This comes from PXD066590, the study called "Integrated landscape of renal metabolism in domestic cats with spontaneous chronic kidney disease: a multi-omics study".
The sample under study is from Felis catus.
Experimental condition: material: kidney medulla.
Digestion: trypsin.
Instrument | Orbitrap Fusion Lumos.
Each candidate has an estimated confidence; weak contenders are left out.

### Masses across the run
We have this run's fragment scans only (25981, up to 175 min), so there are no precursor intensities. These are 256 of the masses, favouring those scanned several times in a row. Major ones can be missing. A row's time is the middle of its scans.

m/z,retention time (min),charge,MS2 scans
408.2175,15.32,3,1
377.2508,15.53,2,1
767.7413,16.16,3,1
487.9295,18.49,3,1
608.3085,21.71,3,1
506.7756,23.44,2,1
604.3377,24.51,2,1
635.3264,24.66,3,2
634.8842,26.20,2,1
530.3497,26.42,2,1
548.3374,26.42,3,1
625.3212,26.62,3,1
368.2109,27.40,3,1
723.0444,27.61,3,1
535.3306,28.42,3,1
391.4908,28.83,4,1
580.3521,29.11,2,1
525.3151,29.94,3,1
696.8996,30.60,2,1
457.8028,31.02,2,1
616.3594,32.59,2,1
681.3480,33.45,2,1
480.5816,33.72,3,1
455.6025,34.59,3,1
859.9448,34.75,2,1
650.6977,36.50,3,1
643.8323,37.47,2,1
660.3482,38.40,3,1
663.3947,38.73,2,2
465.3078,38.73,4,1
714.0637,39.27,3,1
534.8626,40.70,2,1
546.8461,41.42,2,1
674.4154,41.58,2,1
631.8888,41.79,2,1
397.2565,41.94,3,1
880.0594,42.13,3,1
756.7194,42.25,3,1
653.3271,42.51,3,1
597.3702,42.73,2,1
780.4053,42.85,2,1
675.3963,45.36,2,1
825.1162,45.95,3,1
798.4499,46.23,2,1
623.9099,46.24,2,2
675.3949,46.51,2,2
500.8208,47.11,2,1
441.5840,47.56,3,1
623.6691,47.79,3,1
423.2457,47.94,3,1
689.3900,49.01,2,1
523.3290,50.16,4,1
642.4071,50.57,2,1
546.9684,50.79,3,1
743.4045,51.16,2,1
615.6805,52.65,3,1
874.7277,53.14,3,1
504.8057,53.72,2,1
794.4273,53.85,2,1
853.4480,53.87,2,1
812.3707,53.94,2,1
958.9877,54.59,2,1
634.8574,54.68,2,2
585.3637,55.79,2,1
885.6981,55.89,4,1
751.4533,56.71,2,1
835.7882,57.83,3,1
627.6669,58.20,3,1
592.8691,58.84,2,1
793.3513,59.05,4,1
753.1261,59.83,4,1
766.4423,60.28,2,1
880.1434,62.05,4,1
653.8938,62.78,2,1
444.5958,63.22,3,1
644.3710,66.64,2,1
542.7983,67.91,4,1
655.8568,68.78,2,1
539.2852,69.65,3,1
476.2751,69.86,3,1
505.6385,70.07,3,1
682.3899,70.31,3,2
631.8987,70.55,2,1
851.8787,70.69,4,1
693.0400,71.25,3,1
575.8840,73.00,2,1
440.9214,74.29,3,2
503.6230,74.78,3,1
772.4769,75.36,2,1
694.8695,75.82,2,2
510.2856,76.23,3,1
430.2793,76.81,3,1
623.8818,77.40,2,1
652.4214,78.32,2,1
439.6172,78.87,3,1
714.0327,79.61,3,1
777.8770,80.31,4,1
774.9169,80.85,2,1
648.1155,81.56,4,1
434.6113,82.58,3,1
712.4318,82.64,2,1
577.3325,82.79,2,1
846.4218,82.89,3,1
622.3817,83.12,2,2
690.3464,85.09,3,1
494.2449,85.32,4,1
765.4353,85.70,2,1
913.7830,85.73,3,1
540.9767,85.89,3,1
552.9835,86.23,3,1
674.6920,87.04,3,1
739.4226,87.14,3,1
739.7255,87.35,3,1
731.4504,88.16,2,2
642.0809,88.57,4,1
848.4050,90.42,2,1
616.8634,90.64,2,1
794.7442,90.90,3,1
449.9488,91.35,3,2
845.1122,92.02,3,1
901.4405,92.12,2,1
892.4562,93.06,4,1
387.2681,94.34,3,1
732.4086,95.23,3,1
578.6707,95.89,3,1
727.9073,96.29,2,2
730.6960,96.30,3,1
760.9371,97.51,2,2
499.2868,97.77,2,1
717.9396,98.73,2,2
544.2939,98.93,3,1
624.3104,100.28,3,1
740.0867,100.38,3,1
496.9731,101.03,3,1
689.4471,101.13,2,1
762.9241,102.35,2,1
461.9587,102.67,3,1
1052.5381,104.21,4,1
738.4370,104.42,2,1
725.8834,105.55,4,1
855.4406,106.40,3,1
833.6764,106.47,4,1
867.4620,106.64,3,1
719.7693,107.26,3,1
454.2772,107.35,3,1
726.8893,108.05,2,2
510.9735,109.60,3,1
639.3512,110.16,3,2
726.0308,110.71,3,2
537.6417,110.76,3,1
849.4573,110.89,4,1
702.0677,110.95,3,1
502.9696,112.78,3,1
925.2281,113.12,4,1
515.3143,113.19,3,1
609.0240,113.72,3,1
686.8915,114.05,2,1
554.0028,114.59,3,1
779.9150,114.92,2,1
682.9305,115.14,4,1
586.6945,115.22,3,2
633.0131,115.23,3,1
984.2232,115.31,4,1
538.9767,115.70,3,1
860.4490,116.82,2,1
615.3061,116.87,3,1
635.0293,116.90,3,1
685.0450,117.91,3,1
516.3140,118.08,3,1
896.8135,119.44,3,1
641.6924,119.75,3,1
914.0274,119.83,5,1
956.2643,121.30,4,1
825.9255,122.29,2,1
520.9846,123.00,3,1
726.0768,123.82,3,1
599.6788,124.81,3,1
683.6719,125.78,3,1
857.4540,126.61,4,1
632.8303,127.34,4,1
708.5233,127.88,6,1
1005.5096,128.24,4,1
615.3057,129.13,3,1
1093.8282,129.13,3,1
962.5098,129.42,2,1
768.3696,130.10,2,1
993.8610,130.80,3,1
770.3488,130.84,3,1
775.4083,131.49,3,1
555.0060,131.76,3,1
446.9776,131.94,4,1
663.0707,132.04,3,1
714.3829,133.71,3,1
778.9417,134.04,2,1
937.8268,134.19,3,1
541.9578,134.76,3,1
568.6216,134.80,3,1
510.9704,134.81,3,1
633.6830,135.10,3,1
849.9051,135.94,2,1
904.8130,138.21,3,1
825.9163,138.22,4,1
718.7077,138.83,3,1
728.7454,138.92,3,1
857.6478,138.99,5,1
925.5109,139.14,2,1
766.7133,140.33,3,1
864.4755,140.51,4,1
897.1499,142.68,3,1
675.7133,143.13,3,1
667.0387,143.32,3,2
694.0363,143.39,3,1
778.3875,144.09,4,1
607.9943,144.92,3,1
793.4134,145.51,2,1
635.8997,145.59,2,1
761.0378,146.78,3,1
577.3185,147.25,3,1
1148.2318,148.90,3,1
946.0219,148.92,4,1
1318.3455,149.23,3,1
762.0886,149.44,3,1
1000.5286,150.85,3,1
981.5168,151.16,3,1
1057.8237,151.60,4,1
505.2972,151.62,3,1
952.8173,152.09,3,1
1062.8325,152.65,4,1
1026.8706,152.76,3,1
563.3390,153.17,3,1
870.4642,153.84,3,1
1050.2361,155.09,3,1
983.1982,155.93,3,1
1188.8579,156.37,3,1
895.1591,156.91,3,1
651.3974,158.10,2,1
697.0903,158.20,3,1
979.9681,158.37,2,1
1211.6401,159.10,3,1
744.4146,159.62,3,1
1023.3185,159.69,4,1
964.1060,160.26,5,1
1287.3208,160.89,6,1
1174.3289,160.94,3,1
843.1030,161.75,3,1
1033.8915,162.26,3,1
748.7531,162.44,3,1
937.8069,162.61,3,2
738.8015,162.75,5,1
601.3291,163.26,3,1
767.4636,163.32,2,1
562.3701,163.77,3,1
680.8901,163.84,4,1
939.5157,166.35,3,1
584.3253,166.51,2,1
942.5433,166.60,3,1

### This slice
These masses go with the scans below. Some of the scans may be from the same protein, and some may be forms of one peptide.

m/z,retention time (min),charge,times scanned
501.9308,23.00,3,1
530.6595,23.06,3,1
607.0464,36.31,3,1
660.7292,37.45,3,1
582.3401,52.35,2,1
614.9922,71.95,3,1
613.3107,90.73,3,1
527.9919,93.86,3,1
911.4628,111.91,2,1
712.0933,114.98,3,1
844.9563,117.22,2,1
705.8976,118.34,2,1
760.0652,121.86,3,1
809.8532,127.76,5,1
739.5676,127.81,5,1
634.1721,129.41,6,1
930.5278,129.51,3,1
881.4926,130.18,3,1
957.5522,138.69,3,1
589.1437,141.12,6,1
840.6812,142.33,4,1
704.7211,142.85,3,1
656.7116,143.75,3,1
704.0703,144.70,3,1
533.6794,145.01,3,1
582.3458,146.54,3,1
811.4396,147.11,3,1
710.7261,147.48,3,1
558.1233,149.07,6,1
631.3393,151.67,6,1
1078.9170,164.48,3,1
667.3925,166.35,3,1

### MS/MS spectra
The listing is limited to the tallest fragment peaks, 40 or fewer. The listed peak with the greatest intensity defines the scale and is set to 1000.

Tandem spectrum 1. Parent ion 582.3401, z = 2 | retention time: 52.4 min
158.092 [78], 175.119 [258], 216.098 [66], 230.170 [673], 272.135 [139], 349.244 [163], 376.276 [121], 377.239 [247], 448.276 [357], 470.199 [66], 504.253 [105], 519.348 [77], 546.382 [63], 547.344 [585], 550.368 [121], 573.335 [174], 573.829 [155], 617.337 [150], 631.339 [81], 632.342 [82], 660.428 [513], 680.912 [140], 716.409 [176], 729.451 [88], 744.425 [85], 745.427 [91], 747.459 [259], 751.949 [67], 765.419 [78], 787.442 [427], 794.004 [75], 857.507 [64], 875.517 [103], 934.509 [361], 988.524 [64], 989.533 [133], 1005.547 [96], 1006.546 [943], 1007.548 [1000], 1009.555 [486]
Matches:
1. [+229.1629]-FAVLSQNR 0.99
Source protein: Acetyl-CoA acetyltransferase 2 (HMGCLL1, A0ABI7Z4M2)
Identified fragments:
230.170: tag ion
547.344: b3
660.428: b4
787.442: y7
448.276: b2
747.459: b5
175.119: y1
377.239: b1
716.409: y6
573.335: prec-H2O^2
349.244: a1
573.829: prec-NH3^2
617.337: y5
272.135: y2-NH3
504.253: y4
875.517: b6
729.451: b5-H2O
158.092: y1-NH3
519.348: a3
216.098: internal SQ
857.507: b6-H2O

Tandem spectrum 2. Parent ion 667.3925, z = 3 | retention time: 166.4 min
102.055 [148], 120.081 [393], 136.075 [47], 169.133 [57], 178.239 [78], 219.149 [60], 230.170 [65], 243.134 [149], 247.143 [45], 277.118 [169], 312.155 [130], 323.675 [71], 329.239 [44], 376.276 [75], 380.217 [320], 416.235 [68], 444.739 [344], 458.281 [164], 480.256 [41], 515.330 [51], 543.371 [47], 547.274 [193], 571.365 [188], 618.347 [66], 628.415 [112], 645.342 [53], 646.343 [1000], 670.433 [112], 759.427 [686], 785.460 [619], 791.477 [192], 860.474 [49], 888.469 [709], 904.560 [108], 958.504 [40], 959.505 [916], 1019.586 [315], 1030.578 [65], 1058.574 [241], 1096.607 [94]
Matches:
1. [+229.1629]-VEIVDPVDIYLNLLR 0.99
Source protein: Phosphoglucomutase 5 (PGM5, A0ABI7ZEQ0)
Identified fragments:
785.460: b5
1019.586: y8
791.477: y6
571.365: b3
458.281: b2
102.055: imm(E)
312.155: internal VDP
628.415: y5
670.433: b4
904.560: y7
1096.607: b8
230.170: tag ion
515.330: y4
136.075: imm(Y)
543.371: a3
329.239: b1

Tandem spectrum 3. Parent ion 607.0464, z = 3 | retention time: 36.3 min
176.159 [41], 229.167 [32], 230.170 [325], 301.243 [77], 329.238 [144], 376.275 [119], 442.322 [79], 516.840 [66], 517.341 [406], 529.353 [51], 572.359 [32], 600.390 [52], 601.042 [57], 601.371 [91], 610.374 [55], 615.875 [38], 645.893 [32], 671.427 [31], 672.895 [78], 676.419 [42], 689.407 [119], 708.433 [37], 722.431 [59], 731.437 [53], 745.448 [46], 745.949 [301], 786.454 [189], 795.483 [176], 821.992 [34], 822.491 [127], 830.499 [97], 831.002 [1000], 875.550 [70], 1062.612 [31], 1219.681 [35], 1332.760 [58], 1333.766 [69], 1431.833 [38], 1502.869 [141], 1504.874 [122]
Matches:
1. [+229.1629]-VLSAADK[+229.1629]SNVK[+229.1629] 0.99
Source protein: Hemoglobin subunit alpha (HBA, P07405) (or a close relative)
Identified fragments:
517.341: y5^2
230.170: tag ion
745.949: y10^2
786.454: b6
329.238: b1
689.407: y9^2
376.275: y1
601.371: prec-NH3^3
442.322: b2
672.895: b9^2
301.243: a1
722.431: b10^2
601.042: prec-H2O^3
610.374: y7^2
600.390: b4
529.353: b3
676.419: y4
615.875: b8^2
645.893: y8^2
572.359: b7^2
671.427: b5

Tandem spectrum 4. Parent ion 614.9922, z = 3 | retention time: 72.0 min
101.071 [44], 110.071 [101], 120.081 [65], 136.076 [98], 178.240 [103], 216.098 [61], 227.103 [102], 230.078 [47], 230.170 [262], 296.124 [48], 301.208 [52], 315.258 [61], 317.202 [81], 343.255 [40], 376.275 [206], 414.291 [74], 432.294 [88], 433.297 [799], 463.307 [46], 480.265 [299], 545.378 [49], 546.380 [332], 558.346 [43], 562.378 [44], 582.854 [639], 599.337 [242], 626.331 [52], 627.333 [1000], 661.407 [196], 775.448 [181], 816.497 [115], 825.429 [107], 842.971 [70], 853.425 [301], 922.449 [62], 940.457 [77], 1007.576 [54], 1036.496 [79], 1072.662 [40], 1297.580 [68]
Matches:
1. [+229.1629]-SYFPESQNDIGK[+229.1629] 0.99
Source protein: Ankyrin 3 (ANK3, A0ABI7YPN3)
Identified fragments:
627.333: b3
433.297: y2
546.380: y3
853.425: b5
480.265: b2
230.170: tag ion
599.337: a3
376.275: y1
661.407: y4
775.448: y5
825.429: a5
227.103: internal PE
136.076: imm(Y)
317.202: b1
940.457: b6
1297.580: b9
120.081: imm(F)
922.449: b6-H2O
216.098: internal SQ
230.078: internal ND
101.071: imm(Q)

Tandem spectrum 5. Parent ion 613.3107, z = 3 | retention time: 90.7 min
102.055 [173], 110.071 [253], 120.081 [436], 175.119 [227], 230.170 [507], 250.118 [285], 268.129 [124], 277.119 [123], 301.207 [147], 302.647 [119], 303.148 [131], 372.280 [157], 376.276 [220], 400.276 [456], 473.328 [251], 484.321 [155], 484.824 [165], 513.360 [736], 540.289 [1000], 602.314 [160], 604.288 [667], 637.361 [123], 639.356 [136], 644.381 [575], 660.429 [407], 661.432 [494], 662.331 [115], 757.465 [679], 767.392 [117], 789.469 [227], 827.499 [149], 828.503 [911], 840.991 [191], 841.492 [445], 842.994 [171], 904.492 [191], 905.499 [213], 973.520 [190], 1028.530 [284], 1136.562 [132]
Matches:
1. [+229.1629]-AVIFEDC[+57.0215]AVPM[+15.9949]ANR 0.99
Source protein: Acyl-CoA dehydrogenase family member 8 (ACAD8, A0ABI7XAX1)
Identified fragments:
540.289: y5-CH4SO
513.360: b3
604.288: y5
230.170: tag ion
400.276: b2
120.081: imm(F)
660.429: b4
789.469: b5
175.119: y1
905.499: b6 iso1
904.492: b6
102.055: imm(E)
372.280: a2
301.207: b1
639.356: y6-CH4SO
302.647: y5^2

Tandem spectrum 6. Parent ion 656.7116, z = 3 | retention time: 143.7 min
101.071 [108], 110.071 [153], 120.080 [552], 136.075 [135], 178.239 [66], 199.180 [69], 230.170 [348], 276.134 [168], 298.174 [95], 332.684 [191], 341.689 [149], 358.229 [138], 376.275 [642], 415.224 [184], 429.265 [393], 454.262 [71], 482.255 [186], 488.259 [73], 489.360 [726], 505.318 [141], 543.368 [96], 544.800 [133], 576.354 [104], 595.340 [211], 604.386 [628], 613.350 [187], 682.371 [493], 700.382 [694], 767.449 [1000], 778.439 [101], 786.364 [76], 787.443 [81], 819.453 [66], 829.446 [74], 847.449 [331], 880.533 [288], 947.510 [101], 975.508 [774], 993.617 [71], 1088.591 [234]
Matches:
1. [+229.1629]-QAPSSFQLLYDLK[+229.1629] 0.99
Source protein: C-1-tetrahydrofolate synthase, cytoplasmic (MTHFD1, A0ABI8A560)
Identified fragments:
767.449: y4
975.508: b7
489.360: y2
700.382: b5
376.275: y1
604.386: y3
120.080: imm(F)
682.371: b5-H2O
429.265: b2
230.170: tag ion
847.449: b6
880.533: y5
1088.591: b8
595.340: b4-H2O
613.350: b4
276.134: internal FQ
358.229: b1
136.075: imm(Y)
101.071: imm(Q)
947.510: a7
829.446: b6-H2O
993.617: y6
819.453: a6

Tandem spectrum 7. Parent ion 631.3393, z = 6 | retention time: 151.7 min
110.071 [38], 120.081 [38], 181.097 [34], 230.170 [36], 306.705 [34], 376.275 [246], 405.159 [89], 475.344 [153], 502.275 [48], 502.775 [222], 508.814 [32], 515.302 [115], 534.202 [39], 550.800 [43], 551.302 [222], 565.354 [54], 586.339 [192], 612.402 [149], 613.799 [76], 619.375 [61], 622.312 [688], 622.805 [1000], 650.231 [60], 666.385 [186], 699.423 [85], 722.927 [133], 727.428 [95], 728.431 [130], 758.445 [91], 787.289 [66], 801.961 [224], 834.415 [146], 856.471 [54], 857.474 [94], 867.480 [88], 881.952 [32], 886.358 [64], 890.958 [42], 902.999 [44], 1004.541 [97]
Matches:
1. [+229.1629]-VADALTQAVAHMDDLPTAMSALSDLHAYK[+229.1629]LR 0.90
Source protein: Hemoglobin subunit alpha (HBA, P07405) (or a close relative)
Identified fragments:
801.961: y12^2
586.339: b4
666.385: y9^2
834.415: b14^2
722.927: y10^2
515.302: b3
758.445: y11^2
867.480: y13^2
699.423: b5
565.354: y7^2
902.999: y14^2
890.958: b15^2
110.071: imm(H)
230.170: tag ion
881.952: b15-H2O^2
508.814: y6^2

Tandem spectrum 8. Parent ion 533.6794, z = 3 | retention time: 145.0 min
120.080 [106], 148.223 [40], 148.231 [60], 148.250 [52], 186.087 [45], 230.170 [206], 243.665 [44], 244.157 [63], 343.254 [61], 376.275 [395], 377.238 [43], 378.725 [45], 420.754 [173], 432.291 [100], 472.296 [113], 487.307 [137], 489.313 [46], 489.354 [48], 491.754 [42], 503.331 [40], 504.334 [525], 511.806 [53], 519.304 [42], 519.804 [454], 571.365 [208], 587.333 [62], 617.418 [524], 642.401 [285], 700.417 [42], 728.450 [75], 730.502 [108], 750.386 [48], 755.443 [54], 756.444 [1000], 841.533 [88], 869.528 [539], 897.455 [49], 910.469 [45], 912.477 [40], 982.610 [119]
Matches:
1. [+229.1629]-LEVANLLLQK[+229.1629] 0.99
Source protein: Ankyrin 3 (ANK3, A0ABI7YPN3)
Identified fragments:
756.444: b5
869.528: b6
504.334: y2
617.418: y3
376.275: y1
642.401: b4
571.365: b3
230.170: tag ion
487.307: y2-NH3
982.610: b7
472.296: b2
730.502: y4
841.533: a6
728.450: a5
244.157: y2-NH3^2
343.254: b1
186.087: internal AN

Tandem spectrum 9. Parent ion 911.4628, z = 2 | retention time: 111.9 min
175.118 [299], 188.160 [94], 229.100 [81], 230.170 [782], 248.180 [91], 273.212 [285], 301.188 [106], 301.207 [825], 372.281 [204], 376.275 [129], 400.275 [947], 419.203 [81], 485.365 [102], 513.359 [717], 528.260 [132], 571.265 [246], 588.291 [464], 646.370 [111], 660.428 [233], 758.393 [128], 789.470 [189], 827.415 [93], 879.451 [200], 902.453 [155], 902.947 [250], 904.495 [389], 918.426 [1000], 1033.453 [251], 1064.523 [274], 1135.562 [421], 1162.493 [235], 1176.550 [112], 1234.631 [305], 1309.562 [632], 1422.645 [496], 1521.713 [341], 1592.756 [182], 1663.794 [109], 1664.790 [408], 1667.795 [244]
Compared with scan 5, the neutral mass is about 16.00 Da lighter. Shared peaks include that scan's b1, b2, b3, b4, b5, b6 and y1. Moved by the same mass: that scan's y5 to 588.291.
Matches:
1. [+229.1629]-AVIFEDC[+57.0215]AVPMANR 0.99
Source protein: Acyl-CoA dehydrogenase family member 8 (ACAD8, A0ABI7XAX1)
Identified fragments:
918.426: y8
400.275: b2
301.207: b1
230.170: tag ion
513.359: b3
1309.562: y11
1422.645: y12
588.291: y5
1135.562: b8
904.495: b6
1521.713: y13
1234.631: b9
175.118: y1
273.212: a1
1064.523: b7
1033.453: y9
902.947: prec-NH3^2
571.265: y5-NH3
1162.493: y10
660.428: b4
372.281: a2
789.470: b5
902.453: prec-H2O^2
758.393: y7
485.365: a3
229.100: internal PM

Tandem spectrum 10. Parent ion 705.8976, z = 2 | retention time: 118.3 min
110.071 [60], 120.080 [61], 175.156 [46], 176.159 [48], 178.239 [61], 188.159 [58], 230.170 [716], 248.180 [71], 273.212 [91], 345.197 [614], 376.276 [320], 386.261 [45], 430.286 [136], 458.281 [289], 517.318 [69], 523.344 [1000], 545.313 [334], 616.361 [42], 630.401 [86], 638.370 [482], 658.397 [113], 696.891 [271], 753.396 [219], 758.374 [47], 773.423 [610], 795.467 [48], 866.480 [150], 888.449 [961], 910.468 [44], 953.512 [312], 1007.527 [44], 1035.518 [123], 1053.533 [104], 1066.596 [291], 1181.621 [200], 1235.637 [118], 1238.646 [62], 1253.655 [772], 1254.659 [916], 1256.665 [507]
Matches:
1. [+229.1629]-DLSLDDFK[+229.1629] 0.99
Source protein: Thioredoxin-dependent peroxide reductase, mitochondrial (PRDX3, A0ABI7WRS3)
Identified fragments:
523.344: y2
888.449: b6
230.170: tag ion
345.197: b1
773.423: b5
638.370: y3
545.313: b3
376.276: y1
953.512: y6
1066.596: y7
458.281: b2
696.891: prec-H2O^2
753.396: y4
866.480: y5
430.286: a2
1035.518: b7
658.397: b4
630.401: a4
517.318: a3
120.080: imm(F)
1007.527: a7

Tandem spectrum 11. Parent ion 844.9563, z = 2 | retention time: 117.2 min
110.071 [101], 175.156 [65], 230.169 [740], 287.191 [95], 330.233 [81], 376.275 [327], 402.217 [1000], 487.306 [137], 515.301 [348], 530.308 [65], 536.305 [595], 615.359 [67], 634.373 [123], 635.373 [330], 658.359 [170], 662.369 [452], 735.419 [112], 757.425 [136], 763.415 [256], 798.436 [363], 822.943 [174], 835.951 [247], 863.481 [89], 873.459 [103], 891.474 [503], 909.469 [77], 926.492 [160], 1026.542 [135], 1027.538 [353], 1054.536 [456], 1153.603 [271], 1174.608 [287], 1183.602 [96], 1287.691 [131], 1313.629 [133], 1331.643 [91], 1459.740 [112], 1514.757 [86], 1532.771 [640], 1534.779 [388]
Matches:
1. [+229.1629]-GDIFTQYVC[+57.0215]K[+229.1629] 0.75
Identified fragments:
402.217: b2
230.169: tag ion
536.305: y2
891.474: b6
1054.536: b7
662.369: b4
798.436: y4
1027.538: y6
515.301: b3
635.373: y3
376.275: y1
1174.608: y7
1153.603: b8
763.415: b5
835.951: prec-H2O^2
926.492: y5
487.306: a3
1026.542: a7
1313.629: b9
1287.691: y8
634.373: a4
735.419: a5
873.459: b6-H2O
287.191: b1
863.481: a6
909.469: y5-NH3

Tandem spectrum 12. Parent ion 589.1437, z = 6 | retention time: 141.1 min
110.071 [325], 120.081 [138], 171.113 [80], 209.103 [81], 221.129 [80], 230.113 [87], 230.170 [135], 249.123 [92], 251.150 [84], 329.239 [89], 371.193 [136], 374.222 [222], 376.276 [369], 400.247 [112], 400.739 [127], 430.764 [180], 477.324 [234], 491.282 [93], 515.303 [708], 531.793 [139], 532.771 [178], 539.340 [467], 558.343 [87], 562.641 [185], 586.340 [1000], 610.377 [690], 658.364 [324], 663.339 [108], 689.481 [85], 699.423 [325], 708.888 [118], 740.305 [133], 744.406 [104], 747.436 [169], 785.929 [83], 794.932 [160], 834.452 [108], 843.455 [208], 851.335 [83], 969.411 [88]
Matches:
1. [+229.1629]-VADALTQAVAHMDDLPTAM[+15.9949]SALSDLHAYK[+229.1629] 0.45
2. [+229.1629]-VADALTQAVAHM[+15.9949]DDLPTAMSALSDLHAYK[+229.1629] 0.45
Source protein: Hemoglobin subunit alpha (HBA, P07405) (or a close relative)
Identified fragments (first sequence):
586.340: b4
515.303: b3
610.377: y3
539.340: y2
376.276: y1
110.071: imm(H)
699.423: b5
658.364: y10-H2O^2
374.222: y4^2
430.764: y5^2
747.436: y4
531.793: y7^2
371.193: internal ADAL
230.170: tag ion
329.239: b1
558.343: a4
230.113: internal TQ
251.150: internal LH
209.103: internal AH
171.113: internal AV

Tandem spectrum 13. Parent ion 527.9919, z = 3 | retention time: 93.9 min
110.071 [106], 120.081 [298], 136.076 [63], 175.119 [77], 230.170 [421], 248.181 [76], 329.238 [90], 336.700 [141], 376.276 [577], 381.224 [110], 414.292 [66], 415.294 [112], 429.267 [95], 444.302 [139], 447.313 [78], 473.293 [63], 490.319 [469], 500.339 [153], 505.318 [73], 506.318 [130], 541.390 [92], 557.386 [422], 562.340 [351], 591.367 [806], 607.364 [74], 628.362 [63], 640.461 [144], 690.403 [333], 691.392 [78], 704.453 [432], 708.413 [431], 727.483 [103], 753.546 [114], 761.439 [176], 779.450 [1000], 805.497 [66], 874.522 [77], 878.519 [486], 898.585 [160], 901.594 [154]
Matches:
1. [+229.1629]-YLTTAVITNK[+229.1629] 0.99
Source protein: Eukaryotic translation initiation factor 3 subunit E (EIF3E, A0ABI7WE55)
Identified fragments:
779.450: b5
591.367: y3
376.276: y1
878.519: b6
490.319: y2
704.453: y4
708.413: b4
230.170: tag ion
690.403: b4-H2O
761.439: b5-H2O
506.318: b2
429.267: y6-NH3^2
607.364: b3
136.076: imm(Y)
473.293: y2-NH3
Likely also present: [+229.1629]-VVLVLAGR (2+), giving y1 175.119, b3 541.390, b4 640.461, y7 727.483, b5 753.546

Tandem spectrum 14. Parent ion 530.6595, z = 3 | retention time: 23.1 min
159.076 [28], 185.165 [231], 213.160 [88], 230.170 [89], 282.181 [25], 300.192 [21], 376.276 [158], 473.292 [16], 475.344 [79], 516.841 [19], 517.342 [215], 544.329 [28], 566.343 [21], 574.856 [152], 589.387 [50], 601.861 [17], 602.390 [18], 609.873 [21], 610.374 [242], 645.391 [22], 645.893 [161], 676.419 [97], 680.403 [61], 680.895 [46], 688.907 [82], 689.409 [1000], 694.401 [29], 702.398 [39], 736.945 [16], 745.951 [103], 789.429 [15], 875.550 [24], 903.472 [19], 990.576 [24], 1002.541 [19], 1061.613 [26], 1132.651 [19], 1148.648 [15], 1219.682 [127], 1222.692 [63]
Compared with scan 3, this peptide measures about 229.16 Da lighter. Recurring here: scan 3's y1, y4, y5^2, y7^2, y8^2, y9^2 and y10^2. Shifted by that mass: scan 3's b2 to 213.160, b3 to 300.192.
Matches:
1. VLSAADK[+229.1629]SNVK[+229.1629] 0.99
Source protein: Hemoglobin subunit alpha (HBA, P07405) (or a close relative)
Identified fragments:
689.409: y9^2
610.374: y7^2
185.165: a2
517.342: y5^2
645.893: y8^2
376.276: y1
574.856: y6^2
745.951: y10^2
676.419: y4
230.170: tag ion
213.160: b2
475.344: y2
680.403: y9-H2O^2
589.387: y3
680.895: y9-NH3^2
544.329: internal ADK[+229.1629]
159.076: internal SA
282.181: b3-H2O
566.343: y6-NH3^2
300.192: b3
601.861: y7-NH3^2
736.945: y10-H2O^2
473.292: internal DK[+229.1629]

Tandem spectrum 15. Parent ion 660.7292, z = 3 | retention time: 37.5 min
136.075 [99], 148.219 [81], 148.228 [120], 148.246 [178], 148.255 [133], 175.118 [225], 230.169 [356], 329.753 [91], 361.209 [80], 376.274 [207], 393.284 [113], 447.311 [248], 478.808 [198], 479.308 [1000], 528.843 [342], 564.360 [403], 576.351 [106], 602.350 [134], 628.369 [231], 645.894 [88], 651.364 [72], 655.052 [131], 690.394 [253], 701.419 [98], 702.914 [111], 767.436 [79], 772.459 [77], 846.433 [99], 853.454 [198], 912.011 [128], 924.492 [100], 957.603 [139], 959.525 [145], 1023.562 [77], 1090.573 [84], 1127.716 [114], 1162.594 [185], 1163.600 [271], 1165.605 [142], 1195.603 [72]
Matches:
1. [+229.1629]-K[+229.1629]VVGDVAYNEAK[+229.1629] 0.99
Source protein: C-1-tetrahydrofolate synthase, cytoplasmic (MTHFD1, A0ABI8A560)
Identified fragments:
479.308: b5^2
564.360: b7^2
230.169: tag ion
528.843: b6^2
690.394: y4
447.311: y2
376.274: y1
853.454: y5
957.603: b5
655.052: prec-NH3^3
1127.716: b7
393.284: b3^2
702.914: b9^2
576.351: y3
924.492: y6
136.075: imm(Y)
645.894: b8^2
767.436: b10^2
1023.562: y7
1195.603: y9

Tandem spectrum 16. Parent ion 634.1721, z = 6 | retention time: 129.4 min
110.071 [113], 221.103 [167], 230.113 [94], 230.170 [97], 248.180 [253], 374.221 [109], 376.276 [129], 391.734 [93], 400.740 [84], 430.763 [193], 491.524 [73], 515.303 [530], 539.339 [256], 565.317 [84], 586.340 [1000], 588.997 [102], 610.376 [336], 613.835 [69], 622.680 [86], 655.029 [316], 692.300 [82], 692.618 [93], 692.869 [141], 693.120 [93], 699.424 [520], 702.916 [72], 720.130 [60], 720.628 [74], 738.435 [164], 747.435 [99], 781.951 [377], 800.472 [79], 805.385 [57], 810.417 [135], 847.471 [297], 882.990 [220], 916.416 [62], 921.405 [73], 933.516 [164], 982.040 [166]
Matches:
1. [+229.1629]-VADALTQAVAHM[+15.9949]DDLPTAMSALSDLHAYK[+229.1629]LR via the M+1 peak 0.30
2. [+229.1629]-VADALTQAVAHMDDLPTAM[+15.9949]SALSDLHAYK[+229.1629]LR via the M+1 peak 0.30
Source protein: Hemoglobin subunit alpha (HBA, P07405) (or a close relative), if the peptide is right
Identified fragments (first sequence):
586.340: b4
515.303: b3
699.424: b5
110.071: imm(H)
230.170: tag ion
800.472: b6

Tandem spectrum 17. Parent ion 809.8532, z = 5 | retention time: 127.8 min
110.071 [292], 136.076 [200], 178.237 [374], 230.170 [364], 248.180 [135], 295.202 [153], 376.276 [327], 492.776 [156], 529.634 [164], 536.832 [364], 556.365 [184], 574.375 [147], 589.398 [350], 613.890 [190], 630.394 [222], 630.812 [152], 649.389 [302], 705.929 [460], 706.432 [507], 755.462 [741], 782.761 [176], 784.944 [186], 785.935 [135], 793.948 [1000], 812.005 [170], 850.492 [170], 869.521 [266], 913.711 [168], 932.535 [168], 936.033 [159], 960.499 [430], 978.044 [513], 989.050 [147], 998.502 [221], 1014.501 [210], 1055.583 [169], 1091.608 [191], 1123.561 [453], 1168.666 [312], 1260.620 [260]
Matches:
1. [+229.1629]-GEWIK[+229.1629]PGAIVIDC[+57.0215]GINYIPDDTK[+229.1629]PN[+0.9840]GRK[+229.1629] via the M+1 peak 0.90
Source protein: C-1-tetrahydrofolate synthase, cytoplasmic (MTHFD1, A0ABI8A560)
Identified fragments:
793.948: y10^2
755.462: b10^2
978.044: b14^2
706.432: b9^2 iso1
705.929: b9^2
230.170: tag ion
536.832: b5^2
589.398: y3
376.276: y1
649.389: b8^2
869.521: b12^2
630.394: y7^2
136.076: imm(Y)
1091.608: b16^2
784.944: y10-H2O^2
556.365: internal TK[+229.1629]P
812.005: b11^2
850.492: y11^2
529.634: y10^3
295.202: y3^2
989.050: y13^2

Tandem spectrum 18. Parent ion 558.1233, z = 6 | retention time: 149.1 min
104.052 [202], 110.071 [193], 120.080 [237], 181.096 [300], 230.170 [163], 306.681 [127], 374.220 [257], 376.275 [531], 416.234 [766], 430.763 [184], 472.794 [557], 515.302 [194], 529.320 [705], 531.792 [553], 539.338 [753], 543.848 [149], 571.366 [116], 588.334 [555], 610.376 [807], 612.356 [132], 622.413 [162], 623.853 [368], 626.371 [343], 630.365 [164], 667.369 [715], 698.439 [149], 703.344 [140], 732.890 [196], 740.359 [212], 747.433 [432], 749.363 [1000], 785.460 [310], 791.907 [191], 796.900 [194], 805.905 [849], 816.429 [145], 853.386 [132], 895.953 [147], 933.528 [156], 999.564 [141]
Matches:
1. [+229.1629]-DALTQAVAHMDDLPTAMSALSDLHAYK[+229.1629] 0.99
Source protein: Hemoglobin subunit alpha (HBA, P07405) (or a close relative)
Identified fragments:
749.363: b12^2
805.905: b13^2
610.376: y3
416.234: b2
539.338: y2
667.369: y10^2
529.320: b3
588.334: y8^2
531.792: y7^2
376.275: y1
747.433: y4
623.853: y9^2
374.220: y4^2
740.359: b12-H2O^2
104.052: imm(M)
732.890: y11^2
796.900: b13-H2O^2
110.071: imm(H)
430.763: y5^2
630.365: b4
230.170: tag ion
895.953: b15-H2O^2
999.564: b8
612.356: b4-H2O

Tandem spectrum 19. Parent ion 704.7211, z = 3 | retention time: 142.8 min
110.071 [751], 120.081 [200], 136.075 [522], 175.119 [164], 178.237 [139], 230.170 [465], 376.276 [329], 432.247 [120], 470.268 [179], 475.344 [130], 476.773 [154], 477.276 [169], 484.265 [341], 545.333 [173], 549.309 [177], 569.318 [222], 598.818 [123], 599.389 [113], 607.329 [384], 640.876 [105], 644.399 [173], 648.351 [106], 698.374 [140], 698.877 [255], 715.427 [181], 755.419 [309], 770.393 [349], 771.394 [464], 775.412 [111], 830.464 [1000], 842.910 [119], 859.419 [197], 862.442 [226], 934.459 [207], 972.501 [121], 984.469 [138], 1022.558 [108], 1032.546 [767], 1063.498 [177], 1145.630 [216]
Matches:
1. [+229.1629]-MAIVADHLGLSWTELAR 0.99
Source protein: Ankyrin 3 (ANK3, A0ABI7YPN3)
Identified fragments:
830.464: b6
1032.546: y9
110.071: imm(H)
230.170: tag ion
484.265: b7^2
862.442: y7
569.318: b9^2
1145.630: y10
470.268: y4-H2O
644.399: b4
545.333: b3
175.119: y1
432.247: b2
775.412: y6

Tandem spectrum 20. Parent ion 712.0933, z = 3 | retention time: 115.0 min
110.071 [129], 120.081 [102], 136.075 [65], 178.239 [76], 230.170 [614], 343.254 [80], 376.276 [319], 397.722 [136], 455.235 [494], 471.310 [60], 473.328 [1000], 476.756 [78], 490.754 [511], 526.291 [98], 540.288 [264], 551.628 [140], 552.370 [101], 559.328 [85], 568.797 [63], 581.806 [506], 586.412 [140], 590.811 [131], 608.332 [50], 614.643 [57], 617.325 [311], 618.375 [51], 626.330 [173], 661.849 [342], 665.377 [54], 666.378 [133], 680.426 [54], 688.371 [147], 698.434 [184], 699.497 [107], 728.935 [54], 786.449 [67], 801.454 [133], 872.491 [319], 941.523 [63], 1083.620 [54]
Matches:
1. [+229.1629]-IEGHQDAVTAALLIPK[+229.1629] 0.99
Source protein: FYVE-type domain-containing protein (WDFY1, A0ABI7ZIZ5)
Identified fragments:
473.328: y2
230.170: tag ion
490.754: b7^2
581.806: b9-H2O^2
455.235: b6^2
661.849: b11^2
376.276: y1
617.325: b10-H2O^2
540.288: b8^2
626.330: b10^2
586.412: y3
397.722: b5^2
666.378: b4
590.811: b9^2
110.071: imm(H)
699.497: y4
343.254: b1

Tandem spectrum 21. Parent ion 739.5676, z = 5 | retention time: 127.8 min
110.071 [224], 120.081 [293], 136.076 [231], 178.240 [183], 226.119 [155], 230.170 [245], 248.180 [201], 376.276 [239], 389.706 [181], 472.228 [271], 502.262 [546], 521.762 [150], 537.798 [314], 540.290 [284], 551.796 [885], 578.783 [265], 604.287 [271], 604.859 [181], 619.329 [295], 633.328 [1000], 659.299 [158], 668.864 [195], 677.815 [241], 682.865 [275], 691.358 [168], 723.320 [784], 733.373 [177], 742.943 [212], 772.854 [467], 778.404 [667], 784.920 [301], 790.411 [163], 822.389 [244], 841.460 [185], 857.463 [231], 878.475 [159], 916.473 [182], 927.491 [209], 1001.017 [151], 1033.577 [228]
Matches:
1. [+229.1629]-ANEFHDVNC[+57.0215]EVVAVSVDSHFTHLAWINTPR 0.90
Source protein: Thioredoxin-dependent peroxide reductase, mitochondrial (PRDX3, A0ABI7WRS3)
Identified fragments:
723.320: b10^2
772.854: b11^2
120.081: imm(F)
472.228: b6^2
578.783: b8^2
230.170: tag ion
822.389: b12^2
857.463: y7
110.071: imm(H)
691.358: b4
790.411: y13^2
521.762: b7^2

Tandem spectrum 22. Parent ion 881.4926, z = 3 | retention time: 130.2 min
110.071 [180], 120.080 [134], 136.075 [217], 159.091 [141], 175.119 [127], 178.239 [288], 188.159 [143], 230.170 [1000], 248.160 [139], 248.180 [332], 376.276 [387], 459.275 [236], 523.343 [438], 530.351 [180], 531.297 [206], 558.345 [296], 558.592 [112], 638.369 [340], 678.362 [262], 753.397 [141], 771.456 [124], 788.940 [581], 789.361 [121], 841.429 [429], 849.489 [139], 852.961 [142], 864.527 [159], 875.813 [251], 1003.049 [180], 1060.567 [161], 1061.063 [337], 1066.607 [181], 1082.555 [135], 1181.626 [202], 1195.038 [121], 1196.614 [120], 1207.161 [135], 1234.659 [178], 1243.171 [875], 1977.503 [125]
Compared with scan 10, this peptide measures about 1231.68 Da heavier. Shared peaks include scan 10's y1, y2, y3, y4 and y7.
Matches:
1. [+229.1629]-GTAVVNGEFK[+229.1629]DLSLDDFK[+229.1629] 0.99
Source protein: Thioredoxin-dependent peroxide reductase, mitochondrial (PRDX3, A0ABI7WRS3)
Identified fragments:
230.170: tag ion
788.940: b11^2
523.343: y2
376.276: y1
638.369: y3
1061.063: b16^2 iso1
558.345: b4
875.813: prec-NH3^3
459.275: b3
1181.626: y8
1066.607: y7
1003.049: b15^2
530.351: a4
1060.567: b16^2
753.397: y4
120.080: imm(F)
771.456: b6

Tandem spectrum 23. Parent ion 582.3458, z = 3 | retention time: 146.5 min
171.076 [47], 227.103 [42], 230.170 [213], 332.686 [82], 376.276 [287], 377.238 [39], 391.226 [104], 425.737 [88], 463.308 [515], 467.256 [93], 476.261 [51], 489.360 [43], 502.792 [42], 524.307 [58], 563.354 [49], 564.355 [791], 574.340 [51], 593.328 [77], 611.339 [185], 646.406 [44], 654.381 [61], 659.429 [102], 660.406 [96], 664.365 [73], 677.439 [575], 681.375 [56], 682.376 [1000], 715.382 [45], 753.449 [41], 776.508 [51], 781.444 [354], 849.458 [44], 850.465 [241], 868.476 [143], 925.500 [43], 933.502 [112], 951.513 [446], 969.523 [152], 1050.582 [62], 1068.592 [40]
Matches:
1. [+229.1629]-FFSAVSTVLTSK[+229.1629] 0.99
Source protein: Hemoglobin subunit alpha (HBA, P07405) (or a close relative)
Identified fragments:
682.376: b4
564.355: y3
677.439: y4
463.308: y2
951.513: b7-H2O
781.444: b5
376.276: y1
850.465: b6-H2O
230.170: tag ion
611.339: b3
969.523: b7
868.476: b6
659.429: y4-H2O
660.406: y4-NH3
593.328: b3-H2O
664.365: b4-H2O
1050.582: b8-H2O
654.381: a4
524.307: b2
776.508: y5
753.449: a5
1068.592: b8
377.238: b1

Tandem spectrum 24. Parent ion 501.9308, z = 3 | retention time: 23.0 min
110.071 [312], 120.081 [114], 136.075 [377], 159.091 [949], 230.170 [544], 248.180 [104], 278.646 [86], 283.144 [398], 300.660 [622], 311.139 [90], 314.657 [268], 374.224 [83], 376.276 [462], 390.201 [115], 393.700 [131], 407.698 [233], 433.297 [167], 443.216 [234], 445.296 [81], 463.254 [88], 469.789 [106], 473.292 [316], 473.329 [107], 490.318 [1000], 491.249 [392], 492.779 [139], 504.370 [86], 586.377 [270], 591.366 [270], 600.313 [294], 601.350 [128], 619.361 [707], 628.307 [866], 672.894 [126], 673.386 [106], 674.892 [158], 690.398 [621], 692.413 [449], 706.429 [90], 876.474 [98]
Matches:
1. [+229.1629]-C[+57.0215]THWAEGGK[+229.1629] 0.99
Source protein: C-1-tetrahydrofolate synthase, cytoplasmic (MTHFD1, A0ABI8A560)
Identified fragments:
490.318: y3
159.091: imm(W)
628.307: b3
619.361: y4
690.398: y5
230.170: tag ion
376.276: y1
491.249: b2
473.292: y3-NH3
110.071: imm(H)
600.313: a3
314.657: b3^2
443.216: b5^2
407.698: b4^2
433.297: y2
601.350: y4-H2O
390.201: b1
876.474: y6
463.254: a2

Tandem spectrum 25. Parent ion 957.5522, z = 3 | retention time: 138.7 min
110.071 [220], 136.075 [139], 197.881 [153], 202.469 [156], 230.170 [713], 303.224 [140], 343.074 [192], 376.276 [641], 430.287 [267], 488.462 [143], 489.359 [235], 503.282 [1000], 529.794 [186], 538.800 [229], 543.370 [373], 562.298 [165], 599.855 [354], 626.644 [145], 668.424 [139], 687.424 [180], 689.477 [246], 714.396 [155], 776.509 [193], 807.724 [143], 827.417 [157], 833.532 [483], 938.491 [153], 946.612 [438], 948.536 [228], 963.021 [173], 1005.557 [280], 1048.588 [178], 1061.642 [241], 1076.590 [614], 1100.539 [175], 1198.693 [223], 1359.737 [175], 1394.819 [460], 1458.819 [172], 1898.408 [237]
Matches:
1. [+229.1629]-TVIGSFNGALSTVPVHDLGSTVIK[+229.1629] 0.99
Source protein: Acetyl-CoA acetyltransferase 2 (HMGCLL1, A0ABI7Z4M2)
Identified fragments:
230.170: tag ion
376.276: y1
1076.590: b9
833.532: y6
1394.819: y11
946.612: y7
543.370: b3
599.855: y9^2
1005.557: b8
430.287: b2
689.477: y4
1061.642: y8
489.359: y2
948.536: b7
1198.693: y9
110.071: imm(H)
776.509: y5
687.424: b5
1359.737: b12-H2O
963.021: b17^2
1458.819: b13-H2O
562.298: internal PVHDL
303.224: a1

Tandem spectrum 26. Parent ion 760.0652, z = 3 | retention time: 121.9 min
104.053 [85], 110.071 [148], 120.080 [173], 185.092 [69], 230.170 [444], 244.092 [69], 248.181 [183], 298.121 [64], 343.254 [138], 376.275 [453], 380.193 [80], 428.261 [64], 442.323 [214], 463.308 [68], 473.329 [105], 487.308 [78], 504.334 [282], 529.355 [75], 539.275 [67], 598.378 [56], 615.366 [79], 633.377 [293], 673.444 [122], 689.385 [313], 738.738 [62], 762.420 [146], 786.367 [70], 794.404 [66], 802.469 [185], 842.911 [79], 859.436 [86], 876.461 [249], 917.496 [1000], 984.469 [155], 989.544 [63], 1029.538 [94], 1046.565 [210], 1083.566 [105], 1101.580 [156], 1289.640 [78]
Matches:
1. [+229.1629]-LVSC[+57.0215]IDPSMGLNEEQK[+229.1629] 0.99
Source protein: Acyl-CoA dehydrogenase family member 8 (ACAD8, A0ABI7XAX1)
Identified fragments:
917.496: b6
376.275: y1
230.170: tag ion
689.385: b4
633.377: y3
504.334: y2
876.461: y5
442.323: b2
1046.565: y7
802.469: b5
1101.580: b8
762.420: y4
343.254: b1
1083.566: b8-H2O
1029.538: y7-NH3
859.436: y5-NH3
104.053: imm(M)
615.366: y3-H2O
487.308: y2-NH3
1289.640: b10
529.355: b3
244.092: internal NE
185.092: internal PS
989.544: y6

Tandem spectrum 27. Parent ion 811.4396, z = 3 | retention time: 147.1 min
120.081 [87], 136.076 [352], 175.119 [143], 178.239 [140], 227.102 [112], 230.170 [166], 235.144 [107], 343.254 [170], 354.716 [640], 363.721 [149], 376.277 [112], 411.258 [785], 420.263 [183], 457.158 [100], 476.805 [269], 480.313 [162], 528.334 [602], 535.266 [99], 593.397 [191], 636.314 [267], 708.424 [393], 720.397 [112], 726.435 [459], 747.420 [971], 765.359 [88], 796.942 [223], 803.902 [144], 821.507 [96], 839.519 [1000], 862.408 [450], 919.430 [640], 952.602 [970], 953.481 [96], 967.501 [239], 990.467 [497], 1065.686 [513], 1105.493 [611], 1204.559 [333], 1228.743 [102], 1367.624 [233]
Matches:
1. [+229.1629]-IGQPTLLLYVDAGPETMTQR 0.99
Source protein: Adenylate kinase isoenzyme 1 (AK1, A0ABI8ALV9)
Identified fragments:
839.519: b6
952.602: b7
919.430: y8
1105.493: y10
528.334: b3
1065.686: b8
990.467: y9
726.435: b5
862.408: y7
708.424: b5-H2O
136.076: imm(Y)
1204.559: y11
636.314: y5
1367.624: y12
343.254: b1
230.170: tag ion
175.119: y1
227.102: internal PE
1228.743: b9
535.266: y4
821.507: b6-H2O
765.359: y6

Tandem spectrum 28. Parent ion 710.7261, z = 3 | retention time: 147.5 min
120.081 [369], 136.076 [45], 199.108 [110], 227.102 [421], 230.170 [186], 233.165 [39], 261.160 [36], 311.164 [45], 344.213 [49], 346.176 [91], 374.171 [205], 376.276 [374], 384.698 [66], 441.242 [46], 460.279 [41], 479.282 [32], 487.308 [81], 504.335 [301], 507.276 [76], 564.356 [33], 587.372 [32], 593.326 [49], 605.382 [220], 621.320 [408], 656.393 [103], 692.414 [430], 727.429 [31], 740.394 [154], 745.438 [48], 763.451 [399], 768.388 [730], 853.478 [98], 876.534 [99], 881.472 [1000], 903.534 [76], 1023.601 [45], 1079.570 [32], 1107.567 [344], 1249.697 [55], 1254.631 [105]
Matches:
1. [+229.1629]-NYNFLPEFLASTQK[+229.1629] 0.99
Source protein: Serpin domain-containing protein (SERPINB1, A0ABI7ZJH1)
Identified fragments:
881.472: b5
768.388: b4
692.414: y4
227.102: internal PE
621.320: b3
763.451: y5
376.276: y1
120.081: imm(F)
1107.567: b7
504.335: y2
605.382: y3
374.171: internal PEF
230.170: tag ion
740.394: a4
199.108: internal PE-CO
1254.631: b8
876.534: y6
853.478: a5
487.308: y2-NH3
507.276: b2
1249.697: y9
344.213: b1
593.326: a3
745.438: y5-H2O
136.076: imm(Y)
1023.601: y7
233.165: internal FL-CO
261.160: internal FL
479.282: a2
587.372: y3-H2O
1079.570: a7

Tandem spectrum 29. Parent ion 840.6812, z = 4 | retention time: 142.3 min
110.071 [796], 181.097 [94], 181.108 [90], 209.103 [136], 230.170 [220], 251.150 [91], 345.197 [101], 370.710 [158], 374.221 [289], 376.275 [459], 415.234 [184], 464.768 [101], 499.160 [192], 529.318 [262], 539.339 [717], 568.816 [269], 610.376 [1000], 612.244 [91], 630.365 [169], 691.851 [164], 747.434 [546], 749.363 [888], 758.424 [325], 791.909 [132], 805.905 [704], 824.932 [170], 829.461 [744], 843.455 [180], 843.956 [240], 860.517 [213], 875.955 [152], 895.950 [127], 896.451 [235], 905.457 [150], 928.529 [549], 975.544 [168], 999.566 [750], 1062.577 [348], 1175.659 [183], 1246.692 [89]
Against scan 18, the neutral mass is about 16.00 Da heavier. Recurring here: that scan's b8, b12^2, b13^2, y1, y2, y3, y4 and y4^2.
Matches:
1. [+229.1629]-DALTQAVAHMDDLPTAM[+15.9949]SALSDLHAYK[+229.1629] 0.95
Source protein: Hemoglobin subunit alpha (HBA, P07405) (or a close relative)
Identified fragments:
610.376: y3
749.363: b12^2
110.071: imm(H)
999.566: b8
829.461: b6
539.339: y2
805.905: b13^2
928.529: b7
747.434: y4
376.275: y1
1062.577: y7
758.424: b5
374.221: y4^2
568.816: b9^2
529.318: b3
896.451: b15-H2O^2 iso1
230.170: tag ion
860.517: y5
499.160: internal HMDD
1175.659: y8
630.365: b4
975.544: y6
691.851: b11^2
209.103: internal AH
895.950: b15-H2O^2
345.197: b1
251.150: internal LH
181.108: internal AH-CO
1246.692: y9

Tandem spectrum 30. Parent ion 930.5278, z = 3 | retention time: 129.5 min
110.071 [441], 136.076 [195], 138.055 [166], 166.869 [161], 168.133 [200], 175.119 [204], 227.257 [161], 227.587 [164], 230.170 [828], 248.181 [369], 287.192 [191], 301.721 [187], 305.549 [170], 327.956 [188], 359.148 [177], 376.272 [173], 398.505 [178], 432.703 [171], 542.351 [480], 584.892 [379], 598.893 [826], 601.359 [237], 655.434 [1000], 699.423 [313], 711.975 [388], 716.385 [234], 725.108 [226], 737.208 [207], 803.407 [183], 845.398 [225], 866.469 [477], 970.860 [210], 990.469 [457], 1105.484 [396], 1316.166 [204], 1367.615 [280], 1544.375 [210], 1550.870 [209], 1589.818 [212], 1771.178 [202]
Compared with scan 27, this peptide measures about 357.26 Da heavier. Shared peaks include that scan's y1, y9, y10 and y12.
Matches:
1. [+229.1629]-K[+229.1629]IGQPTLLLYVDAGPETMTQR 0.90
Source protein: Adenylate kinase isoenzyme 1 (AK1, A0ABI8ALV9)
Identified fragments:
655.434: b8^2
230.170: tag ion
598.893: b7^2
542.351: b6^2
990.469: y9
1105.484: y10
711.975: b9^2
1367.615: y12
175.119: y1
136.076: imm(Y)

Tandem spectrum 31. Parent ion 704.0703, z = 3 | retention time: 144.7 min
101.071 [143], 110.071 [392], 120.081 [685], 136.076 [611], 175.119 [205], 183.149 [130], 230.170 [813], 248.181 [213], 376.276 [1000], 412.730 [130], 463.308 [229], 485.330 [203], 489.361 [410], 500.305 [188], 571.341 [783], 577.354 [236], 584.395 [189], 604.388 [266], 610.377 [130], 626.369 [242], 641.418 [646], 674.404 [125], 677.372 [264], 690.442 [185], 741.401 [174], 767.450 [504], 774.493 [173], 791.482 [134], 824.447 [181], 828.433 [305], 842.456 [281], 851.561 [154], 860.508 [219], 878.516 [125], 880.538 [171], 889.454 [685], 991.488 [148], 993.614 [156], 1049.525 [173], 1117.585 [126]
Compared with scan 6, this peptide measures about 142.08 Da heavier. Shared peaks include scan 6's y1, y2, y3, y4, y5 and y6. Moved by the same mass: scan 6's b1 to 500.305 (b3 here), b2 to 571.341 (b4 here), b5 to 842.456 (b7 here), b7 to 1117.585 (b9 here).
Matches:
1. [+229.1629]-AAQAPSSFQLLYDLK[+229.1629] 0.99
Source protein: C-1-tetrahydrofolate synthase, cytoplasmic (MTHFD1, A0ABI8A560)
Identified fragments:
376.276: y1
230.170: tag ion
571.341: b4
120.081: imm(F)
136.076: imm(Y)
767.450: y4
489.361: y2
842.456: b7
604.388: y3
626.369: y8-NH3^2
500.305: b3
824.447: b7-H2O
880.538: y5
993.614: y6
101.071: imm(Q)
1117.585: b9

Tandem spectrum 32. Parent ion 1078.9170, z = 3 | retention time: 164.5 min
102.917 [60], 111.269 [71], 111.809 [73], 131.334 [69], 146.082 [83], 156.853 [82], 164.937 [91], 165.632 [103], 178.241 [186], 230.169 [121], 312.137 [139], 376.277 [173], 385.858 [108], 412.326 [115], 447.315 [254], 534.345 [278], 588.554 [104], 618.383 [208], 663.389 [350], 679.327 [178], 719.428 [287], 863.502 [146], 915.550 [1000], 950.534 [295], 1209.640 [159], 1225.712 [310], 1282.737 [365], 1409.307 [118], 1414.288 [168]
Matches:
1. [+229.1629]-AGFITPVPGGVGPMTVAMLMQSTVESAK[+229.1629] 0.90
Source protein: C-1-tetrahydrofolate synthase, cytoplasmic (MTHFD1, A0ABI8A560)
Identified fragments:
915.550: b7
1282.737: b12
663.389: y4
1225.712: b11
950.534: y7
719.428: b5
534.345: y3
447.315: y2
618.383: b4
376.277: y1
1209.640: y9
863.502: y6
230.169: tag ion

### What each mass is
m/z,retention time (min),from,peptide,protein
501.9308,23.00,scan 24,[+229.1629]-C[+57.0215]THWAEGGK[+229.1629],MTHFD1
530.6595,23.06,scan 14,VLSAADK[+229.1629]SNVK[+229.1629],HBA (or a close relative)
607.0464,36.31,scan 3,[+229.1629]-VLSAADK[+229.1629]SNVK[+229.1629],HBA (or a close relative)
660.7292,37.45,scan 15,[+229.1629]-K[+229.1629]VVGDVAYNEAK[+229.1629],MTHFD1
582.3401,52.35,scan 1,[+229.1629]-FAVLSQNR,HMGCLL1
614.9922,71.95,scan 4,[+229.1629]-SYFPESQNDIGK[+229.1629],ANK3
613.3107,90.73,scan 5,[+229.1629]-AVIFEDC[+57.0215]AVPM[+15.9949]ANR,ACAD8
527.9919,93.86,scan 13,[+229.1629]-YLTTAVITNK[+229.1629],EIF3E
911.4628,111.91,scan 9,[+229.1629]-AVIFEDC[+57.0215]AVPMANR,ACAD8
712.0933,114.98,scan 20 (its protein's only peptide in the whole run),[+229.1629]-IEGHQDAVTAALLIPK[+229.1629],WDFY1 (rests on one peptide)
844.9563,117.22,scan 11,[+229.1629]-GDIFTQYVC[+57.0215]K[+229.1629] (uncertain),-
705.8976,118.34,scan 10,[+229.1629]-DLSLDDFK[+229.1629],PRDX3
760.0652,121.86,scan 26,[+229.1629]-LVSC[+57.0215]IDPSMGLNEEQK[+229.1629],ACAD8
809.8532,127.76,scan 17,[+229.1629]-GEWIK[+229.1629]PGAIVIDC[+57.0215]GINYIPDDTK[+229.1629]PN[+0.9840]GRK[+229.1629] via the M+1 peak,MTHFD1
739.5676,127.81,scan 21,[+229.1629]-ANEFHDVNC[+57.0215]EVVAVSVDSHFTHLAWINTPR,PRDX3
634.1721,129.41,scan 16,[+229.1629]-VADALTQAVAHM[+15.9949]DDLPTAMSALSDLHAYK[+229.1629]LR via the M+1 peak (only a guess),"HBA (or a close relative), if the peptide is right"
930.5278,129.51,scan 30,[+229.1629]-K[+229.1629]IGQPTLLLYVDAGPETMTQR,AK1
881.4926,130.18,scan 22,[+229.1629]-GTAVVNGEFK[+229.1629]DLSLDDFK[+229.1629],PRDX3
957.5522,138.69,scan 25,[+229.1629]-TVIGSFNGALSTVPVHDLGSTVIK[+229.1629],HMGCLL1
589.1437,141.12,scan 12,[+229.1629]-VADALTQAVAHMDDLPTAM[+15.9949]SALSDLHAYK[+229.1629] (site uncertain),HBA (or a close relative)
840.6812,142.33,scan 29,[+229.1629]-DALTQAVAHMDDLPTAM[+15.9949]SALSDLHAYK[+229.1629],HBA (or a close relative)
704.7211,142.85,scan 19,[+229.1629]-MAIVADHLGLSWTELAR,ANK3
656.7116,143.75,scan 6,[+229.1629]-QAPSSFQLLYDLK[+229.1629],MTHFD1
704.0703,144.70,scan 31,[+229.1629]-AAQAPSSFQLLYDLK[+229.1629],MTHFD1
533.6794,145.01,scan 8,[+229.1629]-LEVANLLLQK[+229.1629],ANK3
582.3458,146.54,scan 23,[+229.1629]-FFSAVSTVLTSK[+229.1629],HBA (or a close relative)
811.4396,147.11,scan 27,[+229.1629]-IGQPTLLLYVDAGPETMTQR,AK1
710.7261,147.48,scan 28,[+229.1629]-NYNFLPEFLASTQK[+229.1629],SERPINB1
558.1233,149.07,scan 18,[+229.1629]-DALTQAVAHMDDLPTAMSALSDLHAYK[+229.1629],HBA (or a close relative)
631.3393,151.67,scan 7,[+229.1629]-VADALTQAVAHMDDLPTAMSALSDLHAYK[+229.1629]LR,HBA (or a close relative)
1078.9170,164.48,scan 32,[+229.1629]-AGFITPVPGGVGPMTVAMLMQSTVESAK[+229.1629],MTHFD1
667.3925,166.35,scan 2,[+229.1629]-VEIVDPVDIYLNLLR,PGM5

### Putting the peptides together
- Scans 1 and 25: 2 peptides of Acetyl-CoA acetyltransferase 2 (HMGCLL1, A0ABI7Z4M2). These scans cover residues 135-158 and 300-307 of its 516 residues.
- Scans 3, 7, 12, 14, 18, 23 and 29: 5 peptides of Hemoglobin subunit alpha (HBA, P07405). These scans cover residues 1-11, 62-92 and 128-139 of its 141 residues. Scan 16 may belong here too.
- Scans 4, 8 and 19: 3 peptides of Ankyrin 3 (ANK3, A0ABI7YPN3). These scans cover residues 578-587, 4103-4119 and 4378-4389 of its 4491 residues.
- Scans 5, 9 and 26: 2 peptides of Acyl-CoA dehydrogenase family member 8 (ACAD8, A0ABI7XAX1). These scans cover residues 31-46 and 245-258 of its 415 residues.
- Scans 6, 15, 17, 24, 31 and 32: 6 peptides of C-1-tetrahydrofolate synthase, cytoplasmic (MTHFD1, A0ABI8A560). These scans cover residues 224-262, 265-292, 785-793 and 805-819 of its 935 residues.
- Scans 10, 21 and 22: 3 peptides of Thioredoxin-dependent peroxide reductase, mitochondrial (PRDX3, A0ABI7WRS3). These scans cover residues 75-92 and 120-149 of its 257 residues.
- Scans 27 and 30: 2 peptides of Adenylate kinase isoenzyme 1 (AK1, A0ABI8ALV9). These scans cover residues 143-163 of its 229 residues.